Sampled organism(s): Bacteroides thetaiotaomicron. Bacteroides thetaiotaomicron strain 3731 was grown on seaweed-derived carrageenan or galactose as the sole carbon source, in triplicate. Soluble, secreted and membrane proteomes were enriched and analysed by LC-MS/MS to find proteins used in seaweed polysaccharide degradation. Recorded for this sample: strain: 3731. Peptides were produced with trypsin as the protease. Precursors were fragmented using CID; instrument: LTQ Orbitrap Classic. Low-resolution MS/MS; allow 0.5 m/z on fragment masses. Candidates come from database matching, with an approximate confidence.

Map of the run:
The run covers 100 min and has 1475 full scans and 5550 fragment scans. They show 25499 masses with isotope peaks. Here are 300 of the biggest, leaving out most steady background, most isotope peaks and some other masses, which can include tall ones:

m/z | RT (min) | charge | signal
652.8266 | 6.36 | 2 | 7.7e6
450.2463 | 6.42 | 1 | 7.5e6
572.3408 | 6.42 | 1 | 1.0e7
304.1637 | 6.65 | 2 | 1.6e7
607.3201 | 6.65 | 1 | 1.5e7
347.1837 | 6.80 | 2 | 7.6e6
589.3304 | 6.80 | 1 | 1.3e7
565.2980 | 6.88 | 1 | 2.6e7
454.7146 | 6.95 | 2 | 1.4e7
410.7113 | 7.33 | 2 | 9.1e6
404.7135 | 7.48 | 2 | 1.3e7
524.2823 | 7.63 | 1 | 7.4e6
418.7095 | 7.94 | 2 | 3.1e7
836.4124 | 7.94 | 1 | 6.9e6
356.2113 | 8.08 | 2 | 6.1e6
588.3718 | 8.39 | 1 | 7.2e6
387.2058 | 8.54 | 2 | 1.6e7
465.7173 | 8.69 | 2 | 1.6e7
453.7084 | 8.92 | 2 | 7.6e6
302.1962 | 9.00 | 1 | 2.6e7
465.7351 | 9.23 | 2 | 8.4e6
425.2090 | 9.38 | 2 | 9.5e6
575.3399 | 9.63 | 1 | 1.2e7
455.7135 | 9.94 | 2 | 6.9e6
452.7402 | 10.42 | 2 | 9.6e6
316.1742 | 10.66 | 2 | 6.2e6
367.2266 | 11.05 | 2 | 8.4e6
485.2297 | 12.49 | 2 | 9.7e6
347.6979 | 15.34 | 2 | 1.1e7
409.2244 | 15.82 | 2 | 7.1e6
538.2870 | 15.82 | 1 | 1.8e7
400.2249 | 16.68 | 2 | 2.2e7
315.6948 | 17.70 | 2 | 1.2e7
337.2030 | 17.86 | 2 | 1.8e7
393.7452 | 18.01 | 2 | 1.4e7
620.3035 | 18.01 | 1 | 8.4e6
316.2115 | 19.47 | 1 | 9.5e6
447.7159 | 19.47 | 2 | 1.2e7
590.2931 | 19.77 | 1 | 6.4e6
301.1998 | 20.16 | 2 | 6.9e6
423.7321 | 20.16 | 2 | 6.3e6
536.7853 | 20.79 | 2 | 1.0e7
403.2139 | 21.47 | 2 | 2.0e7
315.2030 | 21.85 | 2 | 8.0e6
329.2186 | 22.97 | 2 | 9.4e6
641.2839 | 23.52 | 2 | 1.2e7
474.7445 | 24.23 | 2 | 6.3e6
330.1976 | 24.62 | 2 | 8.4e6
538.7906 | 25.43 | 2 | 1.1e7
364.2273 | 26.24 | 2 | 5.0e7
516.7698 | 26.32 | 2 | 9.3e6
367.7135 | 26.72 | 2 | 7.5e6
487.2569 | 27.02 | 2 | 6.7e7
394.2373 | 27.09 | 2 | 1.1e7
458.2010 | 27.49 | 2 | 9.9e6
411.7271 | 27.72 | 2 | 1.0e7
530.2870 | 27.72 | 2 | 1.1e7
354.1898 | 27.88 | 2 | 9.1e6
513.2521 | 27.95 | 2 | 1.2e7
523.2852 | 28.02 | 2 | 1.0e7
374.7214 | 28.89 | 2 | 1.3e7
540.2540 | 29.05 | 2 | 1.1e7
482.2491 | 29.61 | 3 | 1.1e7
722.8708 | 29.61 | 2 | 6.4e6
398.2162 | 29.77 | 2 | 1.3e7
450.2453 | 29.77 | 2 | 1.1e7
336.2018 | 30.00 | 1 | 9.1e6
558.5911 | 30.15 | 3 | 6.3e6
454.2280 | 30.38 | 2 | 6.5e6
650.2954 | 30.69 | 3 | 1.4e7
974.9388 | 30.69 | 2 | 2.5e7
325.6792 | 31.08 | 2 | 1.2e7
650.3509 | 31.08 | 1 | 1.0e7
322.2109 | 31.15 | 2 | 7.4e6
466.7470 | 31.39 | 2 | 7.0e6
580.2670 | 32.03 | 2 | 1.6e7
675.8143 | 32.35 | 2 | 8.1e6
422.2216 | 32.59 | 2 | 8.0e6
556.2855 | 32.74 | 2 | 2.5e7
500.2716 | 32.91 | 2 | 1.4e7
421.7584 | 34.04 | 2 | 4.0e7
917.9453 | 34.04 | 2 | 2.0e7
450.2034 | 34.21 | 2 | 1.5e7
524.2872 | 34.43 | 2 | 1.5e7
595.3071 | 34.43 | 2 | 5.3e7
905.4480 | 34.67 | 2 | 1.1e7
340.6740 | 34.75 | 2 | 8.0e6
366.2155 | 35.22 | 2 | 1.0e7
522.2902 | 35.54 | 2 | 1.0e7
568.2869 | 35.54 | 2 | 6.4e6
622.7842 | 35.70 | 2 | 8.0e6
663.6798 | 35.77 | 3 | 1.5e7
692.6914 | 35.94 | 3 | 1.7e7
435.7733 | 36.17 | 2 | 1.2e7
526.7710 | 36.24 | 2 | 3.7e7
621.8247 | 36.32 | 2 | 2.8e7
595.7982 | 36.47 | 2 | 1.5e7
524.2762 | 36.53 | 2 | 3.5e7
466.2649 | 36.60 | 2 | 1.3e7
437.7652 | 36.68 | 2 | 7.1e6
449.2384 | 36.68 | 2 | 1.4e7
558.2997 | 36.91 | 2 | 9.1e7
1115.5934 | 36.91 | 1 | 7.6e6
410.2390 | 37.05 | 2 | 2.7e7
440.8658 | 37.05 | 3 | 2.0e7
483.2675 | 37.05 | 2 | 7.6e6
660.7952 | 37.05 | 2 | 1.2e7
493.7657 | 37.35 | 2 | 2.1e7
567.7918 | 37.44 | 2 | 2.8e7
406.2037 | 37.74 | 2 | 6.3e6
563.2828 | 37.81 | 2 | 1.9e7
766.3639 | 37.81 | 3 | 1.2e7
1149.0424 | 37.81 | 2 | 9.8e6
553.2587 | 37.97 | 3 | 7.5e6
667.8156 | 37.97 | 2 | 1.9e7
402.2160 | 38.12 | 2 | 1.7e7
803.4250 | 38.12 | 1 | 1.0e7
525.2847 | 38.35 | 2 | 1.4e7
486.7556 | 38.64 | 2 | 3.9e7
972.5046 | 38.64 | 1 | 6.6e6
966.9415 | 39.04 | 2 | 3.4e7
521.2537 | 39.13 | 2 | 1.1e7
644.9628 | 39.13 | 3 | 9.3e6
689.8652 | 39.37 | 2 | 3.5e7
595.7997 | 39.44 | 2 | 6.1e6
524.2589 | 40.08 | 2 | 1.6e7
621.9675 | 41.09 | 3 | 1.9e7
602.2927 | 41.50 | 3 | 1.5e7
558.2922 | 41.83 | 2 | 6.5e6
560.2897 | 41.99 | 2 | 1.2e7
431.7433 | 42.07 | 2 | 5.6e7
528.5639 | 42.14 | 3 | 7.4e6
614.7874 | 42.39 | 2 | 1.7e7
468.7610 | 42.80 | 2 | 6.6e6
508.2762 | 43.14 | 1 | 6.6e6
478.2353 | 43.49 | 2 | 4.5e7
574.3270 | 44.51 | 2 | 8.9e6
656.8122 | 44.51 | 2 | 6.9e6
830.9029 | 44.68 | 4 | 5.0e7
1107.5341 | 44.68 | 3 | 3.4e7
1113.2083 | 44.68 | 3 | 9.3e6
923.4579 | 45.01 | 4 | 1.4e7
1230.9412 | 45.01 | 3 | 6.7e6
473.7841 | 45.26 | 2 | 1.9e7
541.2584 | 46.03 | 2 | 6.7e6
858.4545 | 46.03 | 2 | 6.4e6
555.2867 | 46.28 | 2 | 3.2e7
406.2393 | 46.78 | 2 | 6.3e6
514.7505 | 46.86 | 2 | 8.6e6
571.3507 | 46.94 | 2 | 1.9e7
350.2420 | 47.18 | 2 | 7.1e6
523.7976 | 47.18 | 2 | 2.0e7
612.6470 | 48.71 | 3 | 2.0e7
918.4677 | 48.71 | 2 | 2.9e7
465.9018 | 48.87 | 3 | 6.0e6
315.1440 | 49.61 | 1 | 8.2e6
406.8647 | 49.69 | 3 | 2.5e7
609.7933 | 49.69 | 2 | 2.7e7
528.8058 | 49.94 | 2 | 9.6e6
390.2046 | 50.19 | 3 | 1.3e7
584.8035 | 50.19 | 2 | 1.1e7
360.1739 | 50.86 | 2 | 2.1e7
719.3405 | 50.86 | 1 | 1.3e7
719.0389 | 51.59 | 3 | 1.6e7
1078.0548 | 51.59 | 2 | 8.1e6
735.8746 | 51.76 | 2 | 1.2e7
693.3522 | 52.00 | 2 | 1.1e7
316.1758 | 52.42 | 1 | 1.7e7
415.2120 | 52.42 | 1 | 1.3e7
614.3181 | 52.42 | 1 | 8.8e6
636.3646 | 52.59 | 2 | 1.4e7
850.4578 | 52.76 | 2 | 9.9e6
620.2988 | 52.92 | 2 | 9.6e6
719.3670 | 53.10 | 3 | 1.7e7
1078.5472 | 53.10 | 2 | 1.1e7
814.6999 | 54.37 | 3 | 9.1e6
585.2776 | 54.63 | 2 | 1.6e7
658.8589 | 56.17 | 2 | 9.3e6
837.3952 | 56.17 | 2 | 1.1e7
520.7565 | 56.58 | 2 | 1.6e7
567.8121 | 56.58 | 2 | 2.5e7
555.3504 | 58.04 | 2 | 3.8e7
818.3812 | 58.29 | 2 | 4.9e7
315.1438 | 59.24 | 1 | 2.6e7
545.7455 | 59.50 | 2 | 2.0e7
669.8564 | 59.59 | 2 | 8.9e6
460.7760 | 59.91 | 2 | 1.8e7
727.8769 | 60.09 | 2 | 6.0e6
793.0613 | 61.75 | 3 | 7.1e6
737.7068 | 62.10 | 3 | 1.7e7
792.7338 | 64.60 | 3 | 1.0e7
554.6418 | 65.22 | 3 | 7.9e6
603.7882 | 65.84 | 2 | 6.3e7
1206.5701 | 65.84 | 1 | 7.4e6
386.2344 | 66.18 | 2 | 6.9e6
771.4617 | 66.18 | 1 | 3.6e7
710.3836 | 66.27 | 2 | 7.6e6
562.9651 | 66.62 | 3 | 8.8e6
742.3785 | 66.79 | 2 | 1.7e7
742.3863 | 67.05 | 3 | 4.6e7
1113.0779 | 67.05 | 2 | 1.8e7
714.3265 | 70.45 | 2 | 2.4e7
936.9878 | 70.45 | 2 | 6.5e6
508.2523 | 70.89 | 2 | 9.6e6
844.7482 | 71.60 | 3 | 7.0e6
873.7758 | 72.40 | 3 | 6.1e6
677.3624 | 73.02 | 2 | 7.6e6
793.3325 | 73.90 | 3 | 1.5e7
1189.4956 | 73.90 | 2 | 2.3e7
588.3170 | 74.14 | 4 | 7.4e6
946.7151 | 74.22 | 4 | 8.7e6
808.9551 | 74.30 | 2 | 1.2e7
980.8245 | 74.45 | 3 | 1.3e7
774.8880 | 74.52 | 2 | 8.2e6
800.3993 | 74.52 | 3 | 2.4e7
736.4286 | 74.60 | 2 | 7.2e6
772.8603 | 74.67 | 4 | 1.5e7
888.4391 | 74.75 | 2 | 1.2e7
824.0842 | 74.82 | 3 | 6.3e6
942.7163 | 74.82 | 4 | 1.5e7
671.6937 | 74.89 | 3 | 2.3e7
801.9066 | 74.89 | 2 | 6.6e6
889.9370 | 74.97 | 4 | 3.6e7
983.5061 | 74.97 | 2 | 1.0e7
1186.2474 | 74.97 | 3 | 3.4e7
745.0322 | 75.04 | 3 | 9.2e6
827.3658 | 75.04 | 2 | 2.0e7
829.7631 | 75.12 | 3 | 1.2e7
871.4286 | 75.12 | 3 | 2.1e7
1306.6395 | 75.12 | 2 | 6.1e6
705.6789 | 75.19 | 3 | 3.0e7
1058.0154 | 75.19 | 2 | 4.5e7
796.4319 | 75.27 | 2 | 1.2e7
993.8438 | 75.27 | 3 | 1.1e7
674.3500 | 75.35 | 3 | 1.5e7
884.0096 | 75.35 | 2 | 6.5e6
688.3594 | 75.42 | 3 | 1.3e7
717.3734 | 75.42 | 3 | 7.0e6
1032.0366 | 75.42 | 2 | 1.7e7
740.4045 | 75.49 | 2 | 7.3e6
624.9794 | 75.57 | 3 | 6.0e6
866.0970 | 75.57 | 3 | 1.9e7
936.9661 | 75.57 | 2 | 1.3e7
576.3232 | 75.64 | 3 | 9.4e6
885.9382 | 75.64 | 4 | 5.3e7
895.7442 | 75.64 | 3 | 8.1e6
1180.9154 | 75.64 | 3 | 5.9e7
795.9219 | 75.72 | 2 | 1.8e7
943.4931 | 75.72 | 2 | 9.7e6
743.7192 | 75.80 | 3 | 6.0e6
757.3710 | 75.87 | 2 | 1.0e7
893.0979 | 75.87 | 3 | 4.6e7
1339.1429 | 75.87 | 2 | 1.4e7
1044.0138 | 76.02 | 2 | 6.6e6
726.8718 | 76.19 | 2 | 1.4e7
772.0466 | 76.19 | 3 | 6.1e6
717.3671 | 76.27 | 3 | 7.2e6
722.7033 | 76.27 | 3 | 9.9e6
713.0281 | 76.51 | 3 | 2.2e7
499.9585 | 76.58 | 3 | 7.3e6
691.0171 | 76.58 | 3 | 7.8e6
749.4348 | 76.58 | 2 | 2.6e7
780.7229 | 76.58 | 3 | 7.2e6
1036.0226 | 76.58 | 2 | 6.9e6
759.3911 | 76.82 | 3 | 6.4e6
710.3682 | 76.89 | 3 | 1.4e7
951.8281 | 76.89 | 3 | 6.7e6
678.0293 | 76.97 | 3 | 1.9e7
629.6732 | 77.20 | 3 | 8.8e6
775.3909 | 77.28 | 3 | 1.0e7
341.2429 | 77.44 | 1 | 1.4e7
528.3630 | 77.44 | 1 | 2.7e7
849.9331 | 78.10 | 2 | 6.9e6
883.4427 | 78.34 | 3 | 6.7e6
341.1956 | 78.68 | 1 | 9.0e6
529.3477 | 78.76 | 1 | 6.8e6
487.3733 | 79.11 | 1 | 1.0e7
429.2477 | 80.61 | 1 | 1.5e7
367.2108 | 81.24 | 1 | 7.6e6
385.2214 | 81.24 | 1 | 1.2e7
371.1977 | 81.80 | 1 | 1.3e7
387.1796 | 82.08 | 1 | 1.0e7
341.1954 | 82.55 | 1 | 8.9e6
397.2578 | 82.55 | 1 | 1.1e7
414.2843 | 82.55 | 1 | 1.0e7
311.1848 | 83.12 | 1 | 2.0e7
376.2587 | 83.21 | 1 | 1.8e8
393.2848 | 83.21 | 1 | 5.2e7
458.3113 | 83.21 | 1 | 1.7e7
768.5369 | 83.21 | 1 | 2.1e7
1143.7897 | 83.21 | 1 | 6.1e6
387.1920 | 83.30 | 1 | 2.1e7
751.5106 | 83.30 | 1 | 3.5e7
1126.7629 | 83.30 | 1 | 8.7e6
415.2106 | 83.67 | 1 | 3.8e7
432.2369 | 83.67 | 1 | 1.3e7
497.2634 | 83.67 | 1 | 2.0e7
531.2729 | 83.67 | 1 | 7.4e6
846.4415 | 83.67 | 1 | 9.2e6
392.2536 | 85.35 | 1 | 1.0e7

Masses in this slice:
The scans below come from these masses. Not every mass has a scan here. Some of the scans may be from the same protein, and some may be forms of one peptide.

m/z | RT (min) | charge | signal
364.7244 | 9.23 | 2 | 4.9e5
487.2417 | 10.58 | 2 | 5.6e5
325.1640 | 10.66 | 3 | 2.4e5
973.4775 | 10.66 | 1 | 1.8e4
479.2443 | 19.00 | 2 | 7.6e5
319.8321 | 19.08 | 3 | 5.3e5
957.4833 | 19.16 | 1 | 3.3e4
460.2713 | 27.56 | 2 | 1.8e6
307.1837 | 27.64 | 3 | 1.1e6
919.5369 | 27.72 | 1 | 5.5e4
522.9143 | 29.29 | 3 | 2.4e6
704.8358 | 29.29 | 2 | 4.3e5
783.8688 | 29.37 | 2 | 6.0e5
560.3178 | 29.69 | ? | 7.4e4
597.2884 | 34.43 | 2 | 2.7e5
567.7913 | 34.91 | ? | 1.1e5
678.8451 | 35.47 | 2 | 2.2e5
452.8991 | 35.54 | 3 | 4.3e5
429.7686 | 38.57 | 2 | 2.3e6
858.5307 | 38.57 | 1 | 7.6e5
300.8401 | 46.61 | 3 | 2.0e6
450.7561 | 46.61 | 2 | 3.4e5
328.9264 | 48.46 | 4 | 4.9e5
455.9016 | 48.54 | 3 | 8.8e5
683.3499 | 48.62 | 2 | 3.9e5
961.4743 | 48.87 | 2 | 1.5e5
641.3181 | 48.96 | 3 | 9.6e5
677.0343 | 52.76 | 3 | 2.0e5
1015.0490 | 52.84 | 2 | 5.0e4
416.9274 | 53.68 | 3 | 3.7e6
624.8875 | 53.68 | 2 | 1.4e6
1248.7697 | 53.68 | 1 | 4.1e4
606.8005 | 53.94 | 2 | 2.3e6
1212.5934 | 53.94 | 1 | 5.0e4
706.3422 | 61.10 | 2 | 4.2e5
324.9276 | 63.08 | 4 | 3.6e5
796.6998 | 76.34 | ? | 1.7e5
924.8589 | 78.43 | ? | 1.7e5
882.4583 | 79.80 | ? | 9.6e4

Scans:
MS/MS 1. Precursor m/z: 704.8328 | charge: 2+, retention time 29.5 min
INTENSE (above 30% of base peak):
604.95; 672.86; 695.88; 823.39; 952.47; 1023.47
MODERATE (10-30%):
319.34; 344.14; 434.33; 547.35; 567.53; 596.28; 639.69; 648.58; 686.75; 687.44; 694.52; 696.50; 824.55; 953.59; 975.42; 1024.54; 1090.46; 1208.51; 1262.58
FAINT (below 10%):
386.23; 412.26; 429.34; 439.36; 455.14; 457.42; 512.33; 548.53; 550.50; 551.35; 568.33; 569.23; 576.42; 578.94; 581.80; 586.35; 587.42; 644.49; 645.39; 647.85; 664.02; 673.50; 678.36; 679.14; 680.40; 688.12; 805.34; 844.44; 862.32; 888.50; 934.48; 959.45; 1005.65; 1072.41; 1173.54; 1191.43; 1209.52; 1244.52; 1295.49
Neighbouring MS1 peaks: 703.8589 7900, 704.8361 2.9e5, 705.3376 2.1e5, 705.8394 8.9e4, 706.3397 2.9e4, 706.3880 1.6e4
Peptide call: ISGQAEEM(ox)LDTAK
Est. probability: 0.99
From: YtxH domain-containing protein (BatF92_02320, A0A679H5U0)
Labelled peaks: 319.34 (y3), 386.23 (b4), 412.26 (y7^2), 429.34 (a5), 434.33 (y4), 439.36 (b5-18), 457.42 (b5), 512.33 (y9^2), 547.35 (y5), 548.53 (y5 iso1), 576.42 (y10^2), 586.35 (b6), 604.95 (y11^2), 648.58 (y12^2), 694.52 (y6), 695.88 (p-18^2), 805.34 (y7-18), 823.39 (y7), 824.55 (y7 iso1), 844.44 (b8-18), 862.32 (b8), 934.48 (y8-18), 952.47 (y8), 953.59 (y8 iso1), 975.42 (b9), 1023.47 (y9), 1024.54 (y9 iso1), 1072.41 (b10-18), 1090.46 (b10), 1173.54 (b11-18), 1208.51 (y11), 1209.52 (y11 iso1), 1244.52 (b12-18), 1262.58 (b12)

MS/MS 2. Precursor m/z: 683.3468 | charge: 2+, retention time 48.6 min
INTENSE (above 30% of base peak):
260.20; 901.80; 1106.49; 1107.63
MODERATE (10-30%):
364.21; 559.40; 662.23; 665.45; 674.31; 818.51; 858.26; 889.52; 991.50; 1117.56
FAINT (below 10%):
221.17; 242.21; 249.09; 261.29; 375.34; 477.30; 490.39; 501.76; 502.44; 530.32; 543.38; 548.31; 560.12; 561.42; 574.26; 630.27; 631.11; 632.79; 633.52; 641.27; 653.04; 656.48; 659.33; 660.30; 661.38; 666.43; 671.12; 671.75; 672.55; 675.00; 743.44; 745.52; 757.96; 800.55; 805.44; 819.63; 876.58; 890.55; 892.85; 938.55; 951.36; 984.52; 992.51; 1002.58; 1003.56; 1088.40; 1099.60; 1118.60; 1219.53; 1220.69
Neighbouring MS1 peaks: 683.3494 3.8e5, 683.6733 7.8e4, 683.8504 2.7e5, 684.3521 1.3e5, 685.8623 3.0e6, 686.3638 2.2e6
Peptide call: TFDLAEKADDLK
Est. probability: 0.99
From: YtxH domain-containing protein (BatF92_02320, A0A679H5U0)
Labelled peaks: 221.17 (a2), 242.21 (y2-18), 249.09 (b2), 260.20 (y2), 364.21 (b3), 375.34 (y3), 477.30 (b4), 490.39 (y4), 501.76 (y9^2), 530.32 (b5-18), 543.38 (y5-18), 548.31 (b5), 559.40 (y10^2), 561.42 (y5), 659.33 (b6-18), 660.30 (b6-18 iso1), 674.31 (p-18^2), 805.44 (b7), 818.51 (y7), 819.63 (y7 iso1), 876.58 (b8), 889.52 (y8), 890.55 (y8 iso1), 984.52 (y9-18), 991.50 (b9), 992.51 (b9 iso1), 1002.58 (y9), 1003.56 (y9 iso1), 1099.60 (y10-18), 1106.49 (b10), 1107.63 (b10 iso1), 1117.56 (y10), 1118.60 (y10 iso1), 1219.53 (b11), 1220.69 (b11 iso1)

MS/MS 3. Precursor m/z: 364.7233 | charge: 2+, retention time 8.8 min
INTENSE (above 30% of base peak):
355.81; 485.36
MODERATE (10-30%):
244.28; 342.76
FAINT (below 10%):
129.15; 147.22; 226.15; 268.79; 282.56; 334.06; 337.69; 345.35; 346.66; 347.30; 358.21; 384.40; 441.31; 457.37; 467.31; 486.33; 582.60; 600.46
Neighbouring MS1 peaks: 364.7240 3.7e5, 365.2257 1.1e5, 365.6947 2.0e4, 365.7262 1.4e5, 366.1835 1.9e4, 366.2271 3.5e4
Peptide call: RAGVTPK
Est. probability: 0.70
From: Large ribosomal subunit protein uL3 (rplC, Q8A476), if the peptide is right
Labelled peaks: 147.22 (y1), 226.15 (y2-18), 244.28 (y2), 345.35 (y3), 355.81 (p-18^2), 384.40 (b4), 457.37 (a5), 467.31 (b5-18), 485.36 (b5), 486.33 (b5 iso1)

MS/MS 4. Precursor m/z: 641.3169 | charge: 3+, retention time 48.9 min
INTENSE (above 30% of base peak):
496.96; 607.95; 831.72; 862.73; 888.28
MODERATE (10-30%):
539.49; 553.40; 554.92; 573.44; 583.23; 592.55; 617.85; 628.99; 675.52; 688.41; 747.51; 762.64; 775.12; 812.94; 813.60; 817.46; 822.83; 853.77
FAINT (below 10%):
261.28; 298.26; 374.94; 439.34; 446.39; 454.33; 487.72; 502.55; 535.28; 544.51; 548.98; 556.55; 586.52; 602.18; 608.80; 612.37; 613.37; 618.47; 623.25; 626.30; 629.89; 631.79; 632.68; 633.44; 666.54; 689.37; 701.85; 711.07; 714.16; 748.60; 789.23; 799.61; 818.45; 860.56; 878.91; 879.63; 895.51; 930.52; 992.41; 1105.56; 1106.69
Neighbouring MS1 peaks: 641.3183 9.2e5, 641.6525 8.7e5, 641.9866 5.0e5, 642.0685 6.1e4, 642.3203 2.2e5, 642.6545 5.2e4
Peptide call: TPVTPHDEDIEDAKIIE
Est. probability: 0.99
From: Acid-resistance membrane protein (ERS852557_02025, A0A174RR07)
Labelled peaks: 261.28 (y2), 298.26 (b3), 439.34 (b8^2), 496.96 (b9^2), 544.51 (b10-18^2), 553.40 (b10^2), 554.92 (b15^3), 573.44 (y5), 592.55 (b16^3), 607.95 (y16^3), 617.85 (b11^2), 675.52 (b12^2), 688.41 (y6), 689.37 (y6 iso1), 711.07 (b13^2), 714.16 (y12^2), 762.64 (y13^2), 775.12 (b14^2), 812.94 (y14^2), 817.46 (y7), 818.45 (y7 iso1), 831.72 (b15^2), 862.73 (y15^2), 888.28 (b16^2), 930.52 (y8), 992.41 (b9), 1105.56 (b10), 1106.69 (b10 iso1)

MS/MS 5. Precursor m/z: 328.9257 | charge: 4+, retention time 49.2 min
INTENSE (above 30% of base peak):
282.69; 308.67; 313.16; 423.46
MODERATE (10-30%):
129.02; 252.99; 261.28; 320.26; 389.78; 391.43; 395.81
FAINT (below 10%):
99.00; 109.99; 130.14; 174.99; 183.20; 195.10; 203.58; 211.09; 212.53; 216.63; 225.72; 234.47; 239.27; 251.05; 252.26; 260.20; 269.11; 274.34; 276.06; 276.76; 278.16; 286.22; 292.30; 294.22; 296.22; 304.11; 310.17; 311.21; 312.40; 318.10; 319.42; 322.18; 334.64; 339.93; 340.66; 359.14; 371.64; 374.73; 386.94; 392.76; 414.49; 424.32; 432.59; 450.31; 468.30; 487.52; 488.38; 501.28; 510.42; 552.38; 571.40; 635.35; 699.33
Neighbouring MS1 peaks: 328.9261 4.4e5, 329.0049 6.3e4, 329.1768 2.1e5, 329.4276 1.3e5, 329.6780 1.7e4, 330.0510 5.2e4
Peptide call: HTTKPLM(ox)GHFK
Est. probability: 0.99
From: Large ribosomal subunit protein uL3 (rplC, Q8A476)
Labelled peaks: 129.02 (y1-18), 234.47 (b4^2), 239.27 (b2), 282.69 (y7^3), 294.22 (y2), 322.18 (b3-18), 374.73 (y6^2), 389.78 (b10^3), 392.76 (y10^3), 423.46 (y7^2), 450.31 (b4-18), 468.30 (b4), 487.52 (y8^2), 635.35 (y5)

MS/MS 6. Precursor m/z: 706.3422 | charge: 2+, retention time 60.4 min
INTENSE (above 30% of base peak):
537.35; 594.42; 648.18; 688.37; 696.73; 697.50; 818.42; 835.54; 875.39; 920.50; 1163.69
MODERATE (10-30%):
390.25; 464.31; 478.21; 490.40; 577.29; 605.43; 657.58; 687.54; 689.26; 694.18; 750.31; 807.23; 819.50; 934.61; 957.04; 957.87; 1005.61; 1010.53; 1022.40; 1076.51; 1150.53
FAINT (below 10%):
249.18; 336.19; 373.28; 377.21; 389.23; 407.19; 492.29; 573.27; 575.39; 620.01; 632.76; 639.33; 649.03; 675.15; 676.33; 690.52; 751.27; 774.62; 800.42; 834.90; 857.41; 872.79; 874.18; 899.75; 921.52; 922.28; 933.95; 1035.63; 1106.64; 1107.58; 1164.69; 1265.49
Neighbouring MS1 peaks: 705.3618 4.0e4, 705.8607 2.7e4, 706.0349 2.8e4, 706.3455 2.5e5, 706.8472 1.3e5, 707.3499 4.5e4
Peptide call: DGYAAVQLGFQDK
Est. probability: 0.99
From: Large ribosomal subunit protein uL3 (rplC, Q8A476)
Labelled peaks: 336.19 (b3), 373.28 (y3-17), 389.23 (b4-18), 390.25 (y3), 407.19 (b4), 478.21 (b5), 537.35 (y4), 577.29 (b6), 594.42 (y5), 688.37 (b7-17), 689.26 (b7-17 iso1), 690.52 (y6-17), 697.50 (p-18^2), 800.42 (b8-18), 818.42 (b8), 819.50 (b8 iso1), 835.54 (y7), 857.41 (b9-18), 875.39 (b9), 934.61 (y8), 1005.61 (y9), 1022.40 (b10), 1076.51 (y10), 1150.53 (b11), 1265.49 (b12)

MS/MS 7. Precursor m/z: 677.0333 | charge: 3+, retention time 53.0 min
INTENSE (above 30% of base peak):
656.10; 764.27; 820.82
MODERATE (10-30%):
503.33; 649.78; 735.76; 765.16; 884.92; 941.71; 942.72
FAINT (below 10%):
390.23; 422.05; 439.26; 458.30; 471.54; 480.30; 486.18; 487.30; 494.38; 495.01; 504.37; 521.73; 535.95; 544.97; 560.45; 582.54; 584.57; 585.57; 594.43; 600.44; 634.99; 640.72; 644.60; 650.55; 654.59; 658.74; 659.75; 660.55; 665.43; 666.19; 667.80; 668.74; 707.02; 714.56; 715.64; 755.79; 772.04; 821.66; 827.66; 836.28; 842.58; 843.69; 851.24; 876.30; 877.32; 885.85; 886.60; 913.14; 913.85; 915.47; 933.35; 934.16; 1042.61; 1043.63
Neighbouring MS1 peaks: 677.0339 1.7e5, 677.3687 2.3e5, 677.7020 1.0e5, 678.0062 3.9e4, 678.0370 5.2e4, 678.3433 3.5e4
Peptide call: M(ox)GGQLGGDRVTVQNLQVLK
Est. probability: 0.99
From: Large ribosomal subunit protein uL3 (rplC, Q8A476)
Labelled peaks: 390.23 (b4), 503.33 (b5), 504.37 (b5 iso1), 560.45 (b6), 585.57 (b12-18^2), 600.44 (y5), 658.74 (b13^2), 714.56 (y6), 735.76 (y13^2), 764.27 (y14^2), 820.82 (y15^2), 842.58 (y7), 843.69 (y7 iso1), 884.92 (y16^2), 913.14 (y17^2), 941.71 (y8 or y18^2), 1042.61 (y9), 1043.63 (y9 iso1)

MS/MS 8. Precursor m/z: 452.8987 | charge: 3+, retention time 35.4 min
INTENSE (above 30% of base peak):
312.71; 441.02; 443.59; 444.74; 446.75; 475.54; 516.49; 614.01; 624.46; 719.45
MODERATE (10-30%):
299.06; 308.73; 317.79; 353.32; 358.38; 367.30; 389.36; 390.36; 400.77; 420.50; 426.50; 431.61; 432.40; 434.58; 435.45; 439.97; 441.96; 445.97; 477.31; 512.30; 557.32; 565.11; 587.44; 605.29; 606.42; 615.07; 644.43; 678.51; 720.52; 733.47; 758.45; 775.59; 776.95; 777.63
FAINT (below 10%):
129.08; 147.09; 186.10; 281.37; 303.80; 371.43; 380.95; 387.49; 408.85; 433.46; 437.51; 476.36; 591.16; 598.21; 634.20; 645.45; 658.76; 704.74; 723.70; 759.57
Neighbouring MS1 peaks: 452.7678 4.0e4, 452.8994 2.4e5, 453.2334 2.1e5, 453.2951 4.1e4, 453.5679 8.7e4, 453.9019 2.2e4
Peptide call: KIGM(ox)TSVFSADGK
Est. probability: 0.99
From: Large ribosomal subunit protein uL3 (rplC, Q8A476)
Labelled peaks: 147.09 (y1), 281.37 (b3-18), 312.71 (y6^2), 317.79 (b6^2), 367.30 (b7^2), 390.36 (y4), 441.02 (b8^2), 475.54 (b9-18^2), 477.31 (y5), 624.46 (y6), 733.47 (b7)

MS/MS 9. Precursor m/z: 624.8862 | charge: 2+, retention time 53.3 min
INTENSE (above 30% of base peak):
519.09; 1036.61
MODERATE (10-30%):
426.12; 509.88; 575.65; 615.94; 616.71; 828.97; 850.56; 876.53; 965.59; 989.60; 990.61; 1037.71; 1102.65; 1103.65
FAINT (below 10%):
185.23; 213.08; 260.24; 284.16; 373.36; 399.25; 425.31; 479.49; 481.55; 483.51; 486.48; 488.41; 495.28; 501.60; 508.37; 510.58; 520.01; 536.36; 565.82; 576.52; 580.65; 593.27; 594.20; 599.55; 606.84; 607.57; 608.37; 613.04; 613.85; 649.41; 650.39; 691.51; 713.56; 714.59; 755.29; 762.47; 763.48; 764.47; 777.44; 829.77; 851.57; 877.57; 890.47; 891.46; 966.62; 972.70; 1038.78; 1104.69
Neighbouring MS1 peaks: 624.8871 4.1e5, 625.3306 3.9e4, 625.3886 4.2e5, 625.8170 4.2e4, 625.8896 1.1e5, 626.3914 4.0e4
Peptide call: VIADHNLLLIK
Est. probability: 0.99
From: Large ribosomal subunit protein uL3 (rplC, Q8A476)
Labelled peaks: 185.23 (a2), 213.08 (b2), 260.24 (y2), 284.16 (b3), 373.36 (y3), 399.25 (b4), 426.12 (y7^2), 483.51 (y8^2), 486.48 (y4), 509.88 (y9-18^2), 519.09 (y9^2), 536.36 (b5), 575.65 (y10^2), 599.55 (y5), 615.94 (p-18^2), 616.71 (p-17^2), 650.39 (b6), 713.56 (y6), 714.59 (y6 iso1), 763.48 (b7), 764.47 (b7 iso1), 850.56 (y7), 851.57 (y7 iso1), 876.53 (b8), 877.57 (b8 iso1), 965.59 (y8), 966.62 (y8 iso1), 989.60 (b9), 990.61 (b9 iso1), 1036.61 (y9), 1037.71 (y9 iso1), 1102.65 (b10), 1103.65 (b10 iso1)

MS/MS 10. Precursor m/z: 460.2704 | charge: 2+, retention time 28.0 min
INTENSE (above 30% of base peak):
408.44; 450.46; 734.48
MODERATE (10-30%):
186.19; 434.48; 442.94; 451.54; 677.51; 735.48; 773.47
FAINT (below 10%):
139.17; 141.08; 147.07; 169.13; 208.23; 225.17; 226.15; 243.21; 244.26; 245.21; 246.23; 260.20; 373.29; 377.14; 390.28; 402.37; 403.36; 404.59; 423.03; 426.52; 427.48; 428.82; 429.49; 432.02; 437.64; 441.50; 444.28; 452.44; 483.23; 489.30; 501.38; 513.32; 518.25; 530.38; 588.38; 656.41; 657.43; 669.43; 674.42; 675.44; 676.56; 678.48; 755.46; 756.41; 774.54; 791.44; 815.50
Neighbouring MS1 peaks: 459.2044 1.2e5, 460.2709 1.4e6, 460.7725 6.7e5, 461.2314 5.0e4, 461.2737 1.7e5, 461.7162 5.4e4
Peptide call: GKGFQGVVK
Est. probability: 0.99
From: Large ribosomal subunit protein uL3 (rplC, Q8A476)
Labelled peaks: 147.07 (y1), 169.13 (b2-17), 186.19 (b2), 246.23 (y2), 390.28 (b4), 402.37 (y4), 403.36 (y4 iso1), 432.02 (y8^2), 518.25 (b5), 530.38 (y5), 657.43 (b7-17), 674.42 (b7), 675.44 (b7 iso1), 677.51 (y6), 678.48 (y6 iso1), 734.48 (y7), 735.48 (y7 iso1), 773.47 (b8), 774.54 (b8 iso1)

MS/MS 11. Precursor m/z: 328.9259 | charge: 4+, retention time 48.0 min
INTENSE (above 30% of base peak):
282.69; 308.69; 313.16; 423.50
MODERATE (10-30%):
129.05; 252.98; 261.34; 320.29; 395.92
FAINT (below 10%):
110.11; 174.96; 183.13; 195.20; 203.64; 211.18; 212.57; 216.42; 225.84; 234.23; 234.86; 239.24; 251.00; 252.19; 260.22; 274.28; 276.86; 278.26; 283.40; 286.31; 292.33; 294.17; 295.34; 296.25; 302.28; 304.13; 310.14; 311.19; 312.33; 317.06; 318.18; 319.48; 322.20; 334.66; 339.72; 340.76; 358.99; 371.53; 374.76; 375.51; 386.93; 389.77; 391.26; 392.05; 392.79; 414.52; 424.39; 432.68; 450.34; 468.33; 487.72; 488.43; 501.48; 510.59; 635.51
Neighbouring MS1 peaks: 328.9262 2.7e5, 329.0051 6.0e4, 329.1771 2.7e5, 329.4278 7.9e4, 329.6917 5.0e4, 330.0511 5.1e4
Same precursor as scan 5. Shared peaks include scan 5's b2, b4, b10^3, y2, y7^2 and y7^3.
Peptide call: HTTKPLM(ox)GHFK
Est. probability: 0.99
From: Large ribosomal subunit protein uL3 (rplC, Q8A476)
Labelled peaks: 129.05 (y1-18), 239.24 (b2), 282.69 (y7^3), 294.17 (y2), 389.77 (b10^3), 423.50 (y7^2), 468.33 (b4)

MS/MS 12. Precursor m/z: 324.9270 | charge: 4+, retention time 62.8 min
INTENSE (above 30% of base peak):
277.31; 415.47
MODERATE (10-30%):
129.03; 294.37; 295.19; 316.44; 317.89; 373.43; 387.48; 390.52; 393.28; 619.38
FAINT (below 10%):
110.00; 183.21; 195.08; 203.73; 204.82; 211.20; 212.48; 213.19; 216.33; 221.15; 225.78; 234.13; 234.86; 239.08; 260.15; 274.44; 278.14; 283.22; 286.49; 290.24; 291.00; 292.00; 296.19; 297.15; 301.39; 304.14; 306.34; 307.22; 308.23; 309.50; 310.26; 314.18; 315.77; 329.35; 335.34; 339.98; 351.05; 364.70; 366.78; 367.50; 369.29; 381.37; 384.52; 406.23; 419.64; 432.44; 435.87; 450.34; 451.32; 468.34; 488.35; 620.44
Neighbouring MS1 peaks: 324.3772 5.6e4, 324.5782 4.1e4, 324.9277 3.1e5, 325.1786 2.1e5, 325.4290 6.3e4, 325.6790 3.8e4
Compared with scan 5, the neutral mass is about 15.99 Da lighter. Recurring here: that scan's b2, b4 and y2. Moved by the same mass, divided by the ion's charge: that scan's b10^3 to 384.52, y5 to 619.38, y7^2 to 415.47, y10^3 to 387.48.
Peptide call: HTTKPLMGHFK
Est. probability: 0.99
From: Large ribosomal subunit protein uL3 (rplC, Q8A476)
Labelled peaks: 129.03 (y1-18), 211.20 (a2), 239.08 (b2), 277.31 (y7^3 or y2-17), 294.37 (y2), 384.52 (b10^3), 387.48 (y10^3), 415.47 (y7^2), 450.34 (b4-18), 468.34 (b4), 488.35 (y4), 619.38 (y5), 620.44 (y5 iso1)

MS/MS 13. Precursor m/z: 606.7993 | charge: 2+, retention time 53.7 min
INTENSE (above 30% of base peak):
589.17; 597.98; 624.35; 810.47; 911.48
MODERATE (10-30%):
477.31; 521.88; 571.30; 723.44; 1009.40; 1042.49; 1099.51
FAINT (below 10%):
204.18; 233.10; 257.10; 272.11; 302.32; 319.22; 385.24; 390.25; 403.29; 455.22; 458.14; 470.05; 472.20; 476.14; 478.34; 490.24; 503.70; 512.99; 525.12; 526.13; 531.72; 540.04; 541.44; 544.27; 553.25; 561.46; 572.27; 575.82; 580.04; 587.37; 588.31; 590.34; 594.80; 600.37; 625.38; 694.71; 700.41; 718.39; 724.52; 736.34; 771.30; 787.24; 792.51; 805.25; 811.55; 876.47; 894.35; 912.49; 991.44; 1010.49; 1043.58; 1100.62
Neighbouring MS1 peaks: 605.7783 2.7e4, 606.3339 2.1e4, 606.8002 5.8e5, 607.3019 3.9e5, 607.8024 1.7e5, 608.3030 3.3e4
Compared with scan 8, the neutral mass is about 144.09 Da lighter. Shared peaks include that scan's y4, y5 and y6. Moved by the same mass: scan 8's b7 to 589.17 (b6 here).
Peptide call: IGMTSVFSADGK
Est. probability: 0.99
From: Large ribosomal subunit protein uL3 (rplC, Q8A476)
Labelled peaks: 204.18 (y2), 319.22 (y3), 385.24 (b4-18), 390.25 (y4), 403.29 (b4), 472.20 (b5-18), 477.31 (y5), 478.34 (y5 iso1), 490.24 (b5), 521.88 (y10^2), 571.30 (b6-18), 572.27 (b6-18 iso1), 589.17 (b6), 590.34 (b6 iso1), 597.98 (p-18^2), 624.35 (y6), 625.38 (y6 iso1), 718.39 (b7-18), 723.44 (y7), 724.52 (y7 iso1), 736.34 (b7), 792.51 (y8-18), 810.47 (y8), 811.55 (y8 iso1), 876.47 (b9-18), 911.48 (y9), 912.49 (y9 iso1), 991.44 (b10-18), 1009.40 (b10), 1010.49 (b10 iso1), 1042.49 (y10), 1043.58 (y10 iso1), 1099.51 (y11), 1100.62 (y11 iso1)

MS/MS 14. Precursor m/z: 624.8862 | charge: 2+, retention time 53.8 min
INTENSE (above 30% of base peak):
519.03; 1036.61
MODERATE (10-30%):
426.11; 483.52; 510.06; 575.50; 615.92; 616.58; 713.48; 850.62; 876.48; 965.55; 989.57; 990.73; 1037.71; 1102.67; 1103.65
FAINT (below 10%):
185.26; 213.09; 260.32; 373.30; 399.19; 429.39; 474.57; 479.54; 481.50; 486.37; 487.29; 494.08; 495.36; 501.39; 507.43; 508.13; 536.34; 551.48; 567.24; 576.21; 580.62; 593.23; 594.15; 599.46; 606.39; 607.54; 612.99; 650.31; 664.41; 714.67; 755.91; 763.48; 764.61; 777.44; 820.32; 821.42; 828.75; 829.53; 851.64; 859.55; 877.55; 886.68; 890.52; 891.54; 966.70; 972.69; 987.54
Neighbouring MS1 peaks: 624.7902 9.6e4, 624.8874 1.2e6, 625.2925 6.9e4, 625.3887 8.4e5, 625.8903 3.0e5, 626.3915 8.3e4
Same precursor as scan 9. The peaks in common include that scan's y6, y7, y7^2, y8, y8^2, y9, y9^2 and y10^2.
Peptide call: VIADHNLLLIK
Est. probability: 0.99
From: Large ribosomal subunit protein uL3 (rplC, Q8A476)
Labelled peaks: 185.26 (a2), 213.09 (b2), 260.32 (y2), 373.30 (y3), 399.19 (b4), 426.11 (y7^2), 483.52 (y8^2), 486.37 (y4), 487.29 (y4 iso1), 519.03 (y9^2), 536.34 (b5), 575.50 (y10^2), 599.46 (y5), 615.92 (p-18^2), 650.31 (b6), 713.48 (y6), 714.67 (y6 iso1), 763.48 (b7), 764.61 (b7 iso1), 850.62 (y7), 851.64 (y7 iso1), 876.48 (b8), 877.55 (b8 iso1), 965.55 (y8), 966.70 (y8 iso1), 989.57 (b9), 990.73 (b9 iso1), 1036.61 (y9), 1037.71 (y9 iso1), 1102.67 (b10), 1103.65 (b10 iso1)

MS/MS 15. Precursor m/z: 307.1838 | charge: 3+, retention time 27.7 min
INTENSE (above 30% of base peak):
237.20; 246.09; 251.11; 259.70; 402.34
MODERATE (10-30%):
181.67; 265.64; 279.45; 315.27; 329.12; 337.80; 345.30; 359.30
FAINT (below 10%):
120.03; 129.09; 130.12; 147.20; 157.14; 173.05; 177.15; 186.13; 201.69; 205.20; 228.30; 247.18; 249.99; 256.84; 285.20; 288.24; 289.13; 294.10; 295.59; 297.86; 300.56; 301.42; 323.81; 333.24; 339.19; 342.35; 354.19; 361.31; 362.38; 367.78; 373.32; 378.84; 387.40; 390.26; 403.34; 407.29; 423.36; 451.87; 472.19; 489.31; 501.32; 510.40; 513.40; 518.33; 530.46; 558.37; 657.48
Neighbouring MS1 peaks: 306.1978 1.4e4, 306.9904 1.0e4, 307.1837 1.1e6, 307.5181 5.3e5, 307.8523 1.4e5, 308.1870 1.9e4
The same neutral mass as scan 10, in a different charge state and at about the same time. Recurring here: scan 10's b2, b4, b5, y1, y2 and y4.
Peptide call: GKGFQGVVK
Est. probability: 0.99
From: Large ribosomal subunit protein uL3 (rplC, Q8A476)
Labelled peaks: 120.03 (immonium F), 147.20 (y1), 186.13 (b2), 201.69 (y4^2), 228.30 (y2-18), 246.09 (y2), 259.70 (b5^2), 265.64 (y5^2), 279.45 (b6-18^2), 329.12 (b7-18^2 or b7-17^2), 337.80 (b7^2), 345.30 (y3), 367.78 (y7^2), 387.40 (b8^2), 390.26 (b4), 402.34 (y4), 403.34 (y4 iso1), 501.32 (b5-17), 513.40 (y5-17), 518.33 (b5)

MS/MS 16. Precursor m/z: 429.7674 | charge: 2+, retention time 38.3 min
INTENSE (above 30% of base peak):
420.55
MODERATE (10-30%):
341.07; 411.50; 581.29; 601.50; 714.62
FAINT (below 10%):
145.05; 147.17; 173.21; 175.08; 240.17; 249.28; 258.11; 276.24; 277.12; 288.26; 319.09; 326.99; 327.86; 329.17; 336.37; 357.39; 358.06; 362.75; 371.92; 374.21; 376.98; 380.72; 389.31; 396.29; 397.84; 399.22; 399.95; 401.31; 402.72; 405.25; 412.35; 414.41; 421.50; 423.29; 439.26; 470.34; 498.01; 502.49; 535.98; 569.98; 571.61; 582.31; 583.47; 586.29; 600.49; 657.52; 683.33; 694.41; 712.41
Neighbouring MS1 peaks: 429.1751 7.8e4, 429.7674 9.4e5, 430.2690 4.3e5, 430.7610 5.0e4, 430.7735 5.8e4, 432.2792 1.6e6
Peptide call: GSIVIIEK
Est. probability: 0.99
From: Large ribosomal subunit protein uL3 (rplC, Q8A476)
Labelled peaks: 145.05 (b2), 240.17 (b3-18), 276.24 (y2), 357.39 (b4), 358.06 (y6^2), 389.31 (y3), 401.31 (y7^2), 420.55 (p-18^2), 470.34 (b5), 502.49 (y4), 601.50 (y5), 712.41 (b7), 714.62 (y6)

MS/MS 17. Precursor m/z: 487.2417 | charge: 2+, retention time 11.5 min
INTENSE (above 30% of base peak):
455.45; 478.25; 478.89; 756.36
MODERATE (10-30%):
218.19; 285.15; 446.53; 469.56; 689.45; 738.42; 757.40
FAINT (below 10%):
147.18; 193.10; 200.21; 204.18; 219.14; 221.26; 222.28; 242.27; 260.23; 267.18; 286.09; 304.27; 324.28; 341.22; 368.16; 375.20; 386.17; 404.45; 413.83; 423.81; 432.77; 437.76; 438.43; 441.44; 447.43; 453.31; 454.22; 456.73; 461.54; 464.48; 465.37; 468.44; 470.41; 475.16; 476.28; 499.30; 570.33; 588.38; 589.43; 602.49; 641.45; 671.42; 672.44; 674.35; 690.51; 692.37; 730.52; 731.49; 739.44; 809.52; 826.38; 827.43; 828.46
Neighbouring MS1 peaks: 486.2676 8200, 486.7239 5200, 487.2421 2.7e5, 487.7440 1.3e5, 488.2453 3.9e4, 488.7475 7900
Peptide call: M(ox)HTIAADAK
Est. probability: 0.99
From: YtxH domain-containing protein (BatF92_02320, A0A679H5U0)
Labelled peaks: 200.21 (y2-18), 218.19 (y2), 285.15 (b2), 386.17 (b3), 478.25 (p-18^2), 499.30 (b4), 588.38 (y6), 589.43 (y6 iso1), 641.45 (b6), 671.42 (y7-18), 689.45 (y7), 690.51 (y7 iso1), 738.42 (b7-18), 739.44 (b7-18 iso1), 756.36 (b7), 757.40 (b7 iso1), 826.38 (y8), 827.43 (b8), 828.46 (b8 iso1)

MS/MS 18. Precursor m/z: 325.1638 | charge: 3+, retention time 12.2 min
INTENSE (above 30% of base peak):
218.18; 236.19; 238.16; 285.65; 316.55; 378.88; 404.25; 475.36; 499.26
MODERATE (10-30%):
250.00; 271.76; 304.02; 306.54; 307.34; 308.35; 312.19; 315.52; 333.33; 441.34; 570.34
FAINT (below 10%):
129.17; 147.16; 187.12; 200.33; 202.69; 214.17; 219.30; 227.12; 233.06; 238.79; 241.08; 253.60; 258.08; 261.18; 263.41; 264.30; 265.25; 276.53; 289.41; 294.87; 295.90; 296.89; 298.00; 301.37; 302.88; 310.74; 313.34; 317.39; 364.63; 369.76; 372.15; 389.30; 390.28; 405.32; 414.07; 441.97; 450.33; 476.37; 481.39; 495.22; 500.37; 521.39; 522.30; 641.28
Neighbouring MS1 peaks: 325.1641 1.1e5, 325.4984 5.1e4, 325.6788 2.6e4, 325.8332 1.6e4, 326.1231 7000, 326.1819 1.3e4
Same neutral mass as scan 17, at another charge. Shared peaks include scan 17's b4, b6 and y2.
Peptide call: M(ox)HTIAADAK
Est. probability: 0.99
From: YtxH domain-containing protein (BatF92_02320, A0A679H5U0)
Labelled peaks: 129.17 (y1-18), 147.16 (y1), 202.69 (y4^2), 218.18 (y2), 238.16 (y5^2), 250.00 (b4^2), 285.65 (b5^2), 312.19 (b6-18^2), 333.33 (y3), 369.76 (b7-18^2), 378.88 (b7^2), 404.25 (y4), 405.32 (y4 iso1), 475.36 (y5), 476.37 (y5 iso1), 499.26 (b4), 500.37 (b4 iso1), 570.34 (b5), 641.28 (b6)

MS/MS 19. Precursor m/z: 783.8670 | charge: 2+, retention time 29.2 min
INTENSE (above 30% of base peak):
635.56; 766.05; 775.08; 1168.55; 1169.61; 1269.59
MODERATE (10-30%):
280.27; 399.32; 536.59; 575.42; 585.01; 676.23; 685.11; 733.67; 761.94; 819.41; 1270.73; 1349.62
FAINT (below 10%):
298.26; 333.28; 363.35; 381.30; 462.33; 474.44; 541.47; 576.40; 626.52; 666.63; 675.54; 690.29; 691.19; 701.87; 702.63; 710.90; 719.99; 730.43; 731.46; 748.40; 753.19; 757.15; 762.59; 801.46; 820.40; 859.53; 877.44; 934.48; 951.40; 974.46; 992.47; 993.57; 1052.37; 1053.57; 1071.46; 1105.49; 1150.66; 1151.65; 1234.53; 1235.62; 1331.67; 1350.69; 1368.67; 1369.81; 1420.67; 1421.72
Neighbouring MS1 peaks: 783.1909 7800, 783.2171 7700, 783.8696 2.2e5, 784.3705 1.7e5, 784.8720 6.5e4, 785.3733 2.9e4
Compared with scan 4, the neutral mass is about 355.21 Da lighter. Shared peaks include that scan's b3, b9, b10, b12^2 and b13^2. Moved by the same mass, divided by the ion's charge: that scan's y6 to 333.28 (y3 here), y7 to 462.33 (y4 here), y8 to 575.42 (y5 here), y12^2 to 536.59 (y9^2 here), y13^2 to 585.01 (y10^2 here).
Peptide call: TPVTPHDEDIEDAK
Est. probability: 0.99
From: Acid-resistance membrane protein (ERS852557_02025, A0A174RR07)
Labelled peaks: 280.27 (b3-18), 298.26 (b3), 333.28 (y3), 381.30 (b4-18), 399.32 (b4), 462.33 (y4), 536.59 (y9^2), 575.42 (y5), 576.40 (y5 iso1), 585.01 (y10^2), 635.56 (y11^2), 675.54 (b12^2), 685.11 (y12^2), 690.29 (y6), 710.90 (b13^2), 730.43 (b7-18), 731.46 (b7-18 iso1), 733.67 (y13^2), 748.40 (b7), 775.08 (p-18^2), 801.46 (y7-18), 819.41 (y7), 820.40 (y7 iso1), 859.53 (b8-18), 877.44 (b8), 934.48 (y8), 974.46 (b9-18), 992.47 (b9), 993.57 (b9 iso1), 1071.46 (y9), 1105.49 (b10), 1150.66 (y10-18), 1151.65 (y10-18 iso1), 1168.55 (y10), 1169.61 (y10 iso1), 1234.53 (b11), 1235.62 (b11 iso1), 1269.59 (y11), 1270.73 (y11 iso1), 1331.67 (b12-18), 1349.62 (b12), 1368.67 (y12), 1369.81 (y12 iso1), 1420.67 (b13), 1421.72 (b13 iso1)

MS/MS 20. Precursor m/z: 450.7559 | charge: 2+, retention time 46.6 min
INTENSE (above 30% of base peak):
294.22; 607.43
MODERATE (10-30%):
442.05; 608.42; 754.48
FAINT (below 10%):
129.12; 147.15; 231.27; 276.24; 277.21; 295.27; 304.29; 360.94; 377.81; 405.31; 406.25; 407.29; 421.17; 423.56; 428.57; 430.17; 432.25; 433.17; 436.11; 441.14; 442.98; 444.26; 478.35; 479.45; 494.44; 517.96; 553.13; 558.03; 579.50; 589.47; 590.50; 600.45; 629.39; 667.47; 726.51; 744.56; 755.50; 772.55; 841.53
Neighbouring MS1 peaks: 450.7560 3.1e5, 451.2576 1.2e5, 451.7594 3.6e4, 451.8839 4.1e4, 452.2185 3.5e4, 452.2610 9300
Peptide call: RHLAEFK
Est. probability: 0.99
From: Large ribosomal subunit protein uL3 (rplC, Q8A476)
Labelled peaks: 147.15 (y1), 276.24 (b2-18 or y2-18), 294.22 (y2 or b2), 377.81 (b6^2), 407.29 (b3), 442.05 (p-18^2), 478.35 (b4), 479.45 (b4 iso1), 579.50 (a5), 607.43 (y5), 608.42 (y5 iso1), 744.56 (y6), 754.48 (b6), 755.50 (b6 iso1)

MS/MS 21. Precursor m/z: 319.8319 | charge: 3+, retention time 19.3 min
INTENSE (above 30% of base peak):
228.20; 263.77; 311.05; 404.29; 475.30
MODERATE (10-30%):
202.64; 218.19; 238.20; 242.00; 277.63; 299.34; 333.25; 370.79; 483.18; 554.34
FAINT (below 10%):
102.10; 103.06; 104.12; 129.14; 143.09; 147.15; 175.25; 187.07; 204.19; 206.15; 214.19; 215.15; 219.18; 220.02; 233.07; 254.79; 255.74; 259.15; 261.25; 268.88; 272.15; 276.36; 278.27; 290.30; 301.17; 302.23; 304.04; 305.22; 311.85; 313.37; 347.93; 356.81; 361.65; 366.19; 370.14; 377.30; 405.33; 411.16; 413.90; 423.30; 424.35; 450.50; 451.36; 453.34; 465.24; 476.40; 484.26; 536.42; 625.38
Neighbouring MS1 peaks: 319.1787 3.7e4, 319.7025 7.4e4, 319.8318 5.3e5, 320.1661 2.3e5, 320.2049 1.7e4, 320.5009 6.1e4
Against scan 17, the neutral mass is about 15.99 Da lighter. Recurring here: scan 17's y2. Shifted by that mass: scan 17's b3 to 370.14, b4 to 483.18.
Peptide call: MHTIAADAK
Est. probability: 0.99
From: YtxH domain-containing protein (BatF92_02320, A0A679H5U0)
Labelled peaks: 202.64 (y4^2), 218.19 (y2), 238.20 (y5^2), 242.00 (b4^2), 277.63 (b5^2), 313.37 (b6^2), 333.25 (y3), 370.14 (b3), 370.79 (b7^2), 404.29 (y4), 405.33 (y4 iso1), 413.90 (y8^2), 465.24 (b4-18), 475.30 (y5), 476.40 (y5 iso1), 483.18 (b4), 484.26 (b4 iso1), 554.34 (b5)

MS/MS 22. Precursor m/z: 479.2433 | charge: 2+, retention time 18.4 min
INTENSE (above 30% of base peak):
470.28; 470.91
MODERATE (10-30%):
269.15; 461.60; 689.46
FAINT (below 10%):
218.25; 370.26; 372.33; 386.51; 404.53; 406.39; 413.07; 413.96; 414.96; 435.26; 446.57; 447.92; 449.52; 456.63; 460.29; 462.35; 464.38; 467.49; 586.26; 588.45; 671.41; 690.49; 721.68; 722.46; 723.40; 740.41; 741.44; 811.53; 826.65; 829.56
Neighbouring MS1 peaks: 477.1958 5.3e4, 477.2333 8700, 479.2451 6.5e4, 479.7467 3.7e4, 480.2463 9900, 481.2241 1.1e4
Compared with scan 17, this peptide measures about 16.00 Da lighter. Shared peaks include scan 17's y2, y6 and y7. Moved by the same mass: scan 17's b2 to 269.15, b7 to 740.41.
Peptide call: MHTIAADAK
Est. probability: 0.99
From: YtxH domain-containing protein (BatF92_02320, A0A679H5U0)
Labelled peaks: 218.25 (y2), 269.15 (b2), 406.39 (b8^2), 470.28 (p-18^2), 588.45 (y6), 689.46 (y7), 690.49 (y7 iso1), 722.46 (b7-18), 723.40 (b7-18 iso1), 740.41 (b7), 741.44 (b7 iso1)

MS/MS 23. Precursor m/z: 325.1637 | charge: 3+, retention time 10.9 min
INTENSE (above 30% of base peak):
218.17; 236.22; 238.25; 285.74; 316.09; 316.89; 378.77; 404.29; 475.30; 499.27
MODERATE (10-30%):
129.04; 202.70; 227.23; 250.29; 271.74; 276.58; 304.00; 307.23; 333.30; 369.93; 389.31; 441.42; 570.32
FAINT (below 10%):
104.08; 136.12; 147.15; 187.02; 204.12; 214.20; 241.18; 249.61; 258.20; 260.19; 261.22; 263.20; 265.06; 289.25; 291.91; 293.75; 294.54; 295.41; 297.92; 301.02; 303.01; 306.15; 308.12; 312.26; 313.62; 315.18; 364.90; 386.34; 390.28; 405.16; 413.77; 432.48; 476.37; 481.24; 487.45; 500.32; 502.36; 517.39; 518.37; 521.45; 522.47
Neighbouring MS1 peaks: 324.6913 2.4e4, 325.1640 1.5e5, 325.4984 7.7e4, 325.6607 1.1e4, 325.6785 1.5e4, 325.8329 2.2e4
The same precursor as scan 18. The peaks in common include scan 18's b7^2, y1, y2, y3, y4, y4^2, y5 and y5^2.
Peptide call: M(ox)HTIAADAK
Est. probability: 0.99
From: YtxH domain-containing protein (BatF92_02320, A0A679H5U0)
Labelled peaks: 147.15 (y1), 202.70 (y4^2), 218.17 (y2), 238.25 (y5^2), 250.29 (b4^2), 276.58 (y8^3 or b5-18^2), 285.74 (b5^2), 312.26 (b6-18^2), 315.18 (y3-18), 333.30 (y3), 369.93 (b7-18^2), 378.77 (b7^2), 404.29 (y4), 405.16 (y4 iso1), 413.77 (y8^2), 475.30 (y5), 476.37 (y5 iso1), 481.24 (b4-18), 499.27 (b4), 500.32 (b4 iso1), 570.32 (b5)

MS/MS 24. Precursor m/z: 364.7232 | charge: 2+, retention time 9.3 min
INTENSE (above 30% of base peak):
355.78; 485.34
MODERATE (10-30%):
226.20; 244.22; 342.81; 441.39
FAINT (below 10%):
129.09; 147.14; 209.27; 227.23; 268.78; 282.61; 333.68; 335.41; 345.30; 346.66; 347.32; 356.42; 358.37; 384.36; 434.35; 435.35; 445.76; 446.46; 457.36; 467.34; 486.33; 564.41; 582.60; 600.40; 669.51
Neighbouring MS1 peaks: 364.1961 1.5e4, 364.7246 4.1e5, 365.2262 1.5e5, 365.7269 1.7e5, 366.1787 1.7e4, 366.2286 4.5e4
Peptide call: RAGVTPK
Est. probability: 0.70
From: Large ribosomal subunit protein uL3 (rplC, Q8A476), if the peptide is right
Labelled peaks: 147.14 (y1), 226.20 (y2-18), 244.22 (y2), 345.30 (y3), 355.78 (p-18^2), 384.36 (b4), 457.36 (a5), 467.34 (b5-18), 485.34 (b5), 486.33 (b5 iso1)

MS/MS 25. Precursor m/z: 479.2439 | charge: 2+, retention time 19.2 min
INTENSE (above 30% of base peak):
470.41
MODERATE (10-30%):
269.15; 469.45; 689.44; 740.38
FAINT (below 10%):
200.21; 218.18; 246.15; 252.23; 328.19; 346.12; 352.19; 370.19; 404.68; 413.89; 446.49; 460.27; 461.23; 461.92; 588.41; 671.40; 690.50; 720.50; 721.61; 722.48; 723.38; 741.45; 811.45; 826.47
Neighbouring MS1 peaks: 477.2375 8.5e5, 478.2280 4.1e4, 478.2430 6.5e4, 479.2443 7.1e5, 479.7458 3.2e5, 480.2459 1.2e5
The same neutral mass as scan 21, at another charge and at about the same time. The peaks in common include scan 21's b3, y2 and y8^2.
Peptide call: MHTIAADAK
Est. probability: 0.99
From: YtxH domain-containing protein (BatF92_02320, A0A679H5U0)
Labelled peaks: 218.18 (y2), 269.15 (b2), 352.19 (b3-18), 370.19 (b3), 413.89 (y8^2), 470.41 (p-18^2), 588.41 (y6), 689.44 (y7), 690.50 (y7 iso1), 722.48 (b7-18), 723.38 (b7-18 iso1), 740.38 (b7), 741.45 (b7 iso1), 811.45 (b8)

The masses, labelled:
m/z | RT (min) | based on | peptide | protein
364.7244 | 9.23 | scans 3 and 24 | RAGVTPK (uncertain) | rplC, if the peptide is right
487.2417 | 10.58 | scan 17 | M(ox)HTIAADAK | YtxH domain-containing protein (A0A679H5U0)
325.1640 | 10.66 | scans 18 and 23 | M(ox)HTIAADAK | YtxH domain-containing protein (A0A679H5U0)
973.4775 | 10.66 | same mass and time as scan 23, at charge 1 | M(ox)HTIAADAK | YtxH domain-containing protein (A0A679H5U0)
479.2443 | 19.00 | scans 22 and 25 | MHTIAADAK | YtxH domain-containing protein (A0A679H5U0)
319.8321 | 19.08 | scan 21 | MHTIAADAK | YtxH domain-containing protein (A0A679H5U0)
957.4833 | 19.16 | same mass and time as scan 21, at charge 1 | MHTIAADAK | YtxH domain-containing protein (A0A679H5U0)
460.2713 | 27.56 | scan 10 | GKGFQGVVK | rplC
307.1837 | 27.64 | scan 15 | GKGFQGVVK | rplC
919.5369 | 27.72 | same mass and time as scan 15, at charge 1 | GKGFQGVVK | rplC
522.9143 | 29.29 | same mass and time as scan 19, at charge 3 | TPVTPHDEDIEDAK | Acid-resistance membrane protein (A0A174RR07)
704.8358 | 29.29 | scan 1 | ISGQAEEM(ox)LDTAK | YtxH domain-containing protein (A0A679H5U0)
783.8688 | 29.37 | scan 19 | TPVTPHDEDIEDAK | Acid-resistance membrane protein (A0A174RR07)
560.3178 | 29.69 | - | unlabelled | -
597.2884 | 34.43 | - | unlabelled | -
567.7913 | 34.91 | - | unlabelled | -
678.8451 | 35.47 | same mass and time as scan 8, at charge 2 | KIGM(ox)TSVFSADGK | rplC
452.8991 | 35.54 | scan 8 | KIGM(ox)TSVFSADGK | rplC
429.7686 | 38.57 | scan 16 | GSIVIIEK | rplC
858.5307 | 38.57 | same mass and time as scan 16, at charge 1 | GSIVIIEK | rplC
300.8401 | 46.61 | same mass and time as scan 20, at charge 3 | RHLAEFK | rplC
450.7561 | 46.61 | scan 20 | RHLAEFK | rplC
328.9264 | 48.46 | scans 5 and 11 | HTTKPLM(ox)GHFK | rplC
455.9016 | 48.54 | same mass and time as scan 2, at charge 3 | TFDLAEKADDLK | YtxH domain-containing protein (A0A679H5U0)
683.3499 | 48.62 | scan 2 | TFDLAEKADDLK | YtxH domain-containing protein (A0A679H5U0)
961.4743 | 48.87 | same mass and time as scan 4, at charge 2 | TPVTPHDEDIEDAKIIE | Acid-resistance membrane protein (A0A174RR07)
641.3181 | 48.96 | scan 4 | TPVTPHDEDIEDAKIIE | Acid-resistance membrane protein (A0A174RR07)
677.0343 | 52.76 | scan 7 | M(ox)GGQLGGDRVTVQNLQVLK | rplC
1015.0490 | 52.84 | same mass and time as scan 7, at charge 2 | M(ox)GGQLGGDRVTVQNLQVLK | rplC
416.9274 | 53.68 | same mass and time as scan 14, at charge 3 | VIADHNLLLIK | rplC
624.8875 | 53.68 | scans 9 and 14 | VIADHNLLLIK | rplC
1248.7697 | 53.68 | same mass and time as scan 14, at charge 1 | VIADHNLLLIK | rplC
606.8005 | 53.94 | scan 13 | IGMTSVFSADGK | rplC
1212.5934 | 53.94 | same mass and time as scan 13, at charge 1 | IGMTSVFSADGK | rplC
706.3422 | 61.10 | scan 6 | DGYAAVQLGFQDK | rplC
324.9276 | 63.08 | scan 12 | HTTKPLMGHFK | rplC
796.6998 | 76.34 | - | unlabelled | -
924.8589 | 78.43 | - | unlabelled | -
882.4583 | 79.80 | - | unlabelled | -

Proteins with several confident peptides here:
- Scans 1, 2, 17, 18, 21, 22, 23 and 25: 3 peptides of YtxH domain-containing protein (BatF92_02320, A0A679H5U0). These scans cover residues 45-57, 75-86 and 89-97 of its 98 residues.
- Scans 4 and 19: 2 peptides of Acid-resistance membrane protein (ERS852557_02025, A0A174RR07). These scans cover residues 176-192 of its 192 residues.
- Scans 5, 6, 7, 8, 9, 10, 11, 12, 13, 14, 15, 16 and 20: 9 peptides of Large ribosomal subunit protein uL3 (rplC, Q8A476). These scans cover residues 8-20, 43-55, 59-69, 77-83, 114-122, 161-190 and 198-205 of its 205 residues. Scans 3 and 24 may belong here too.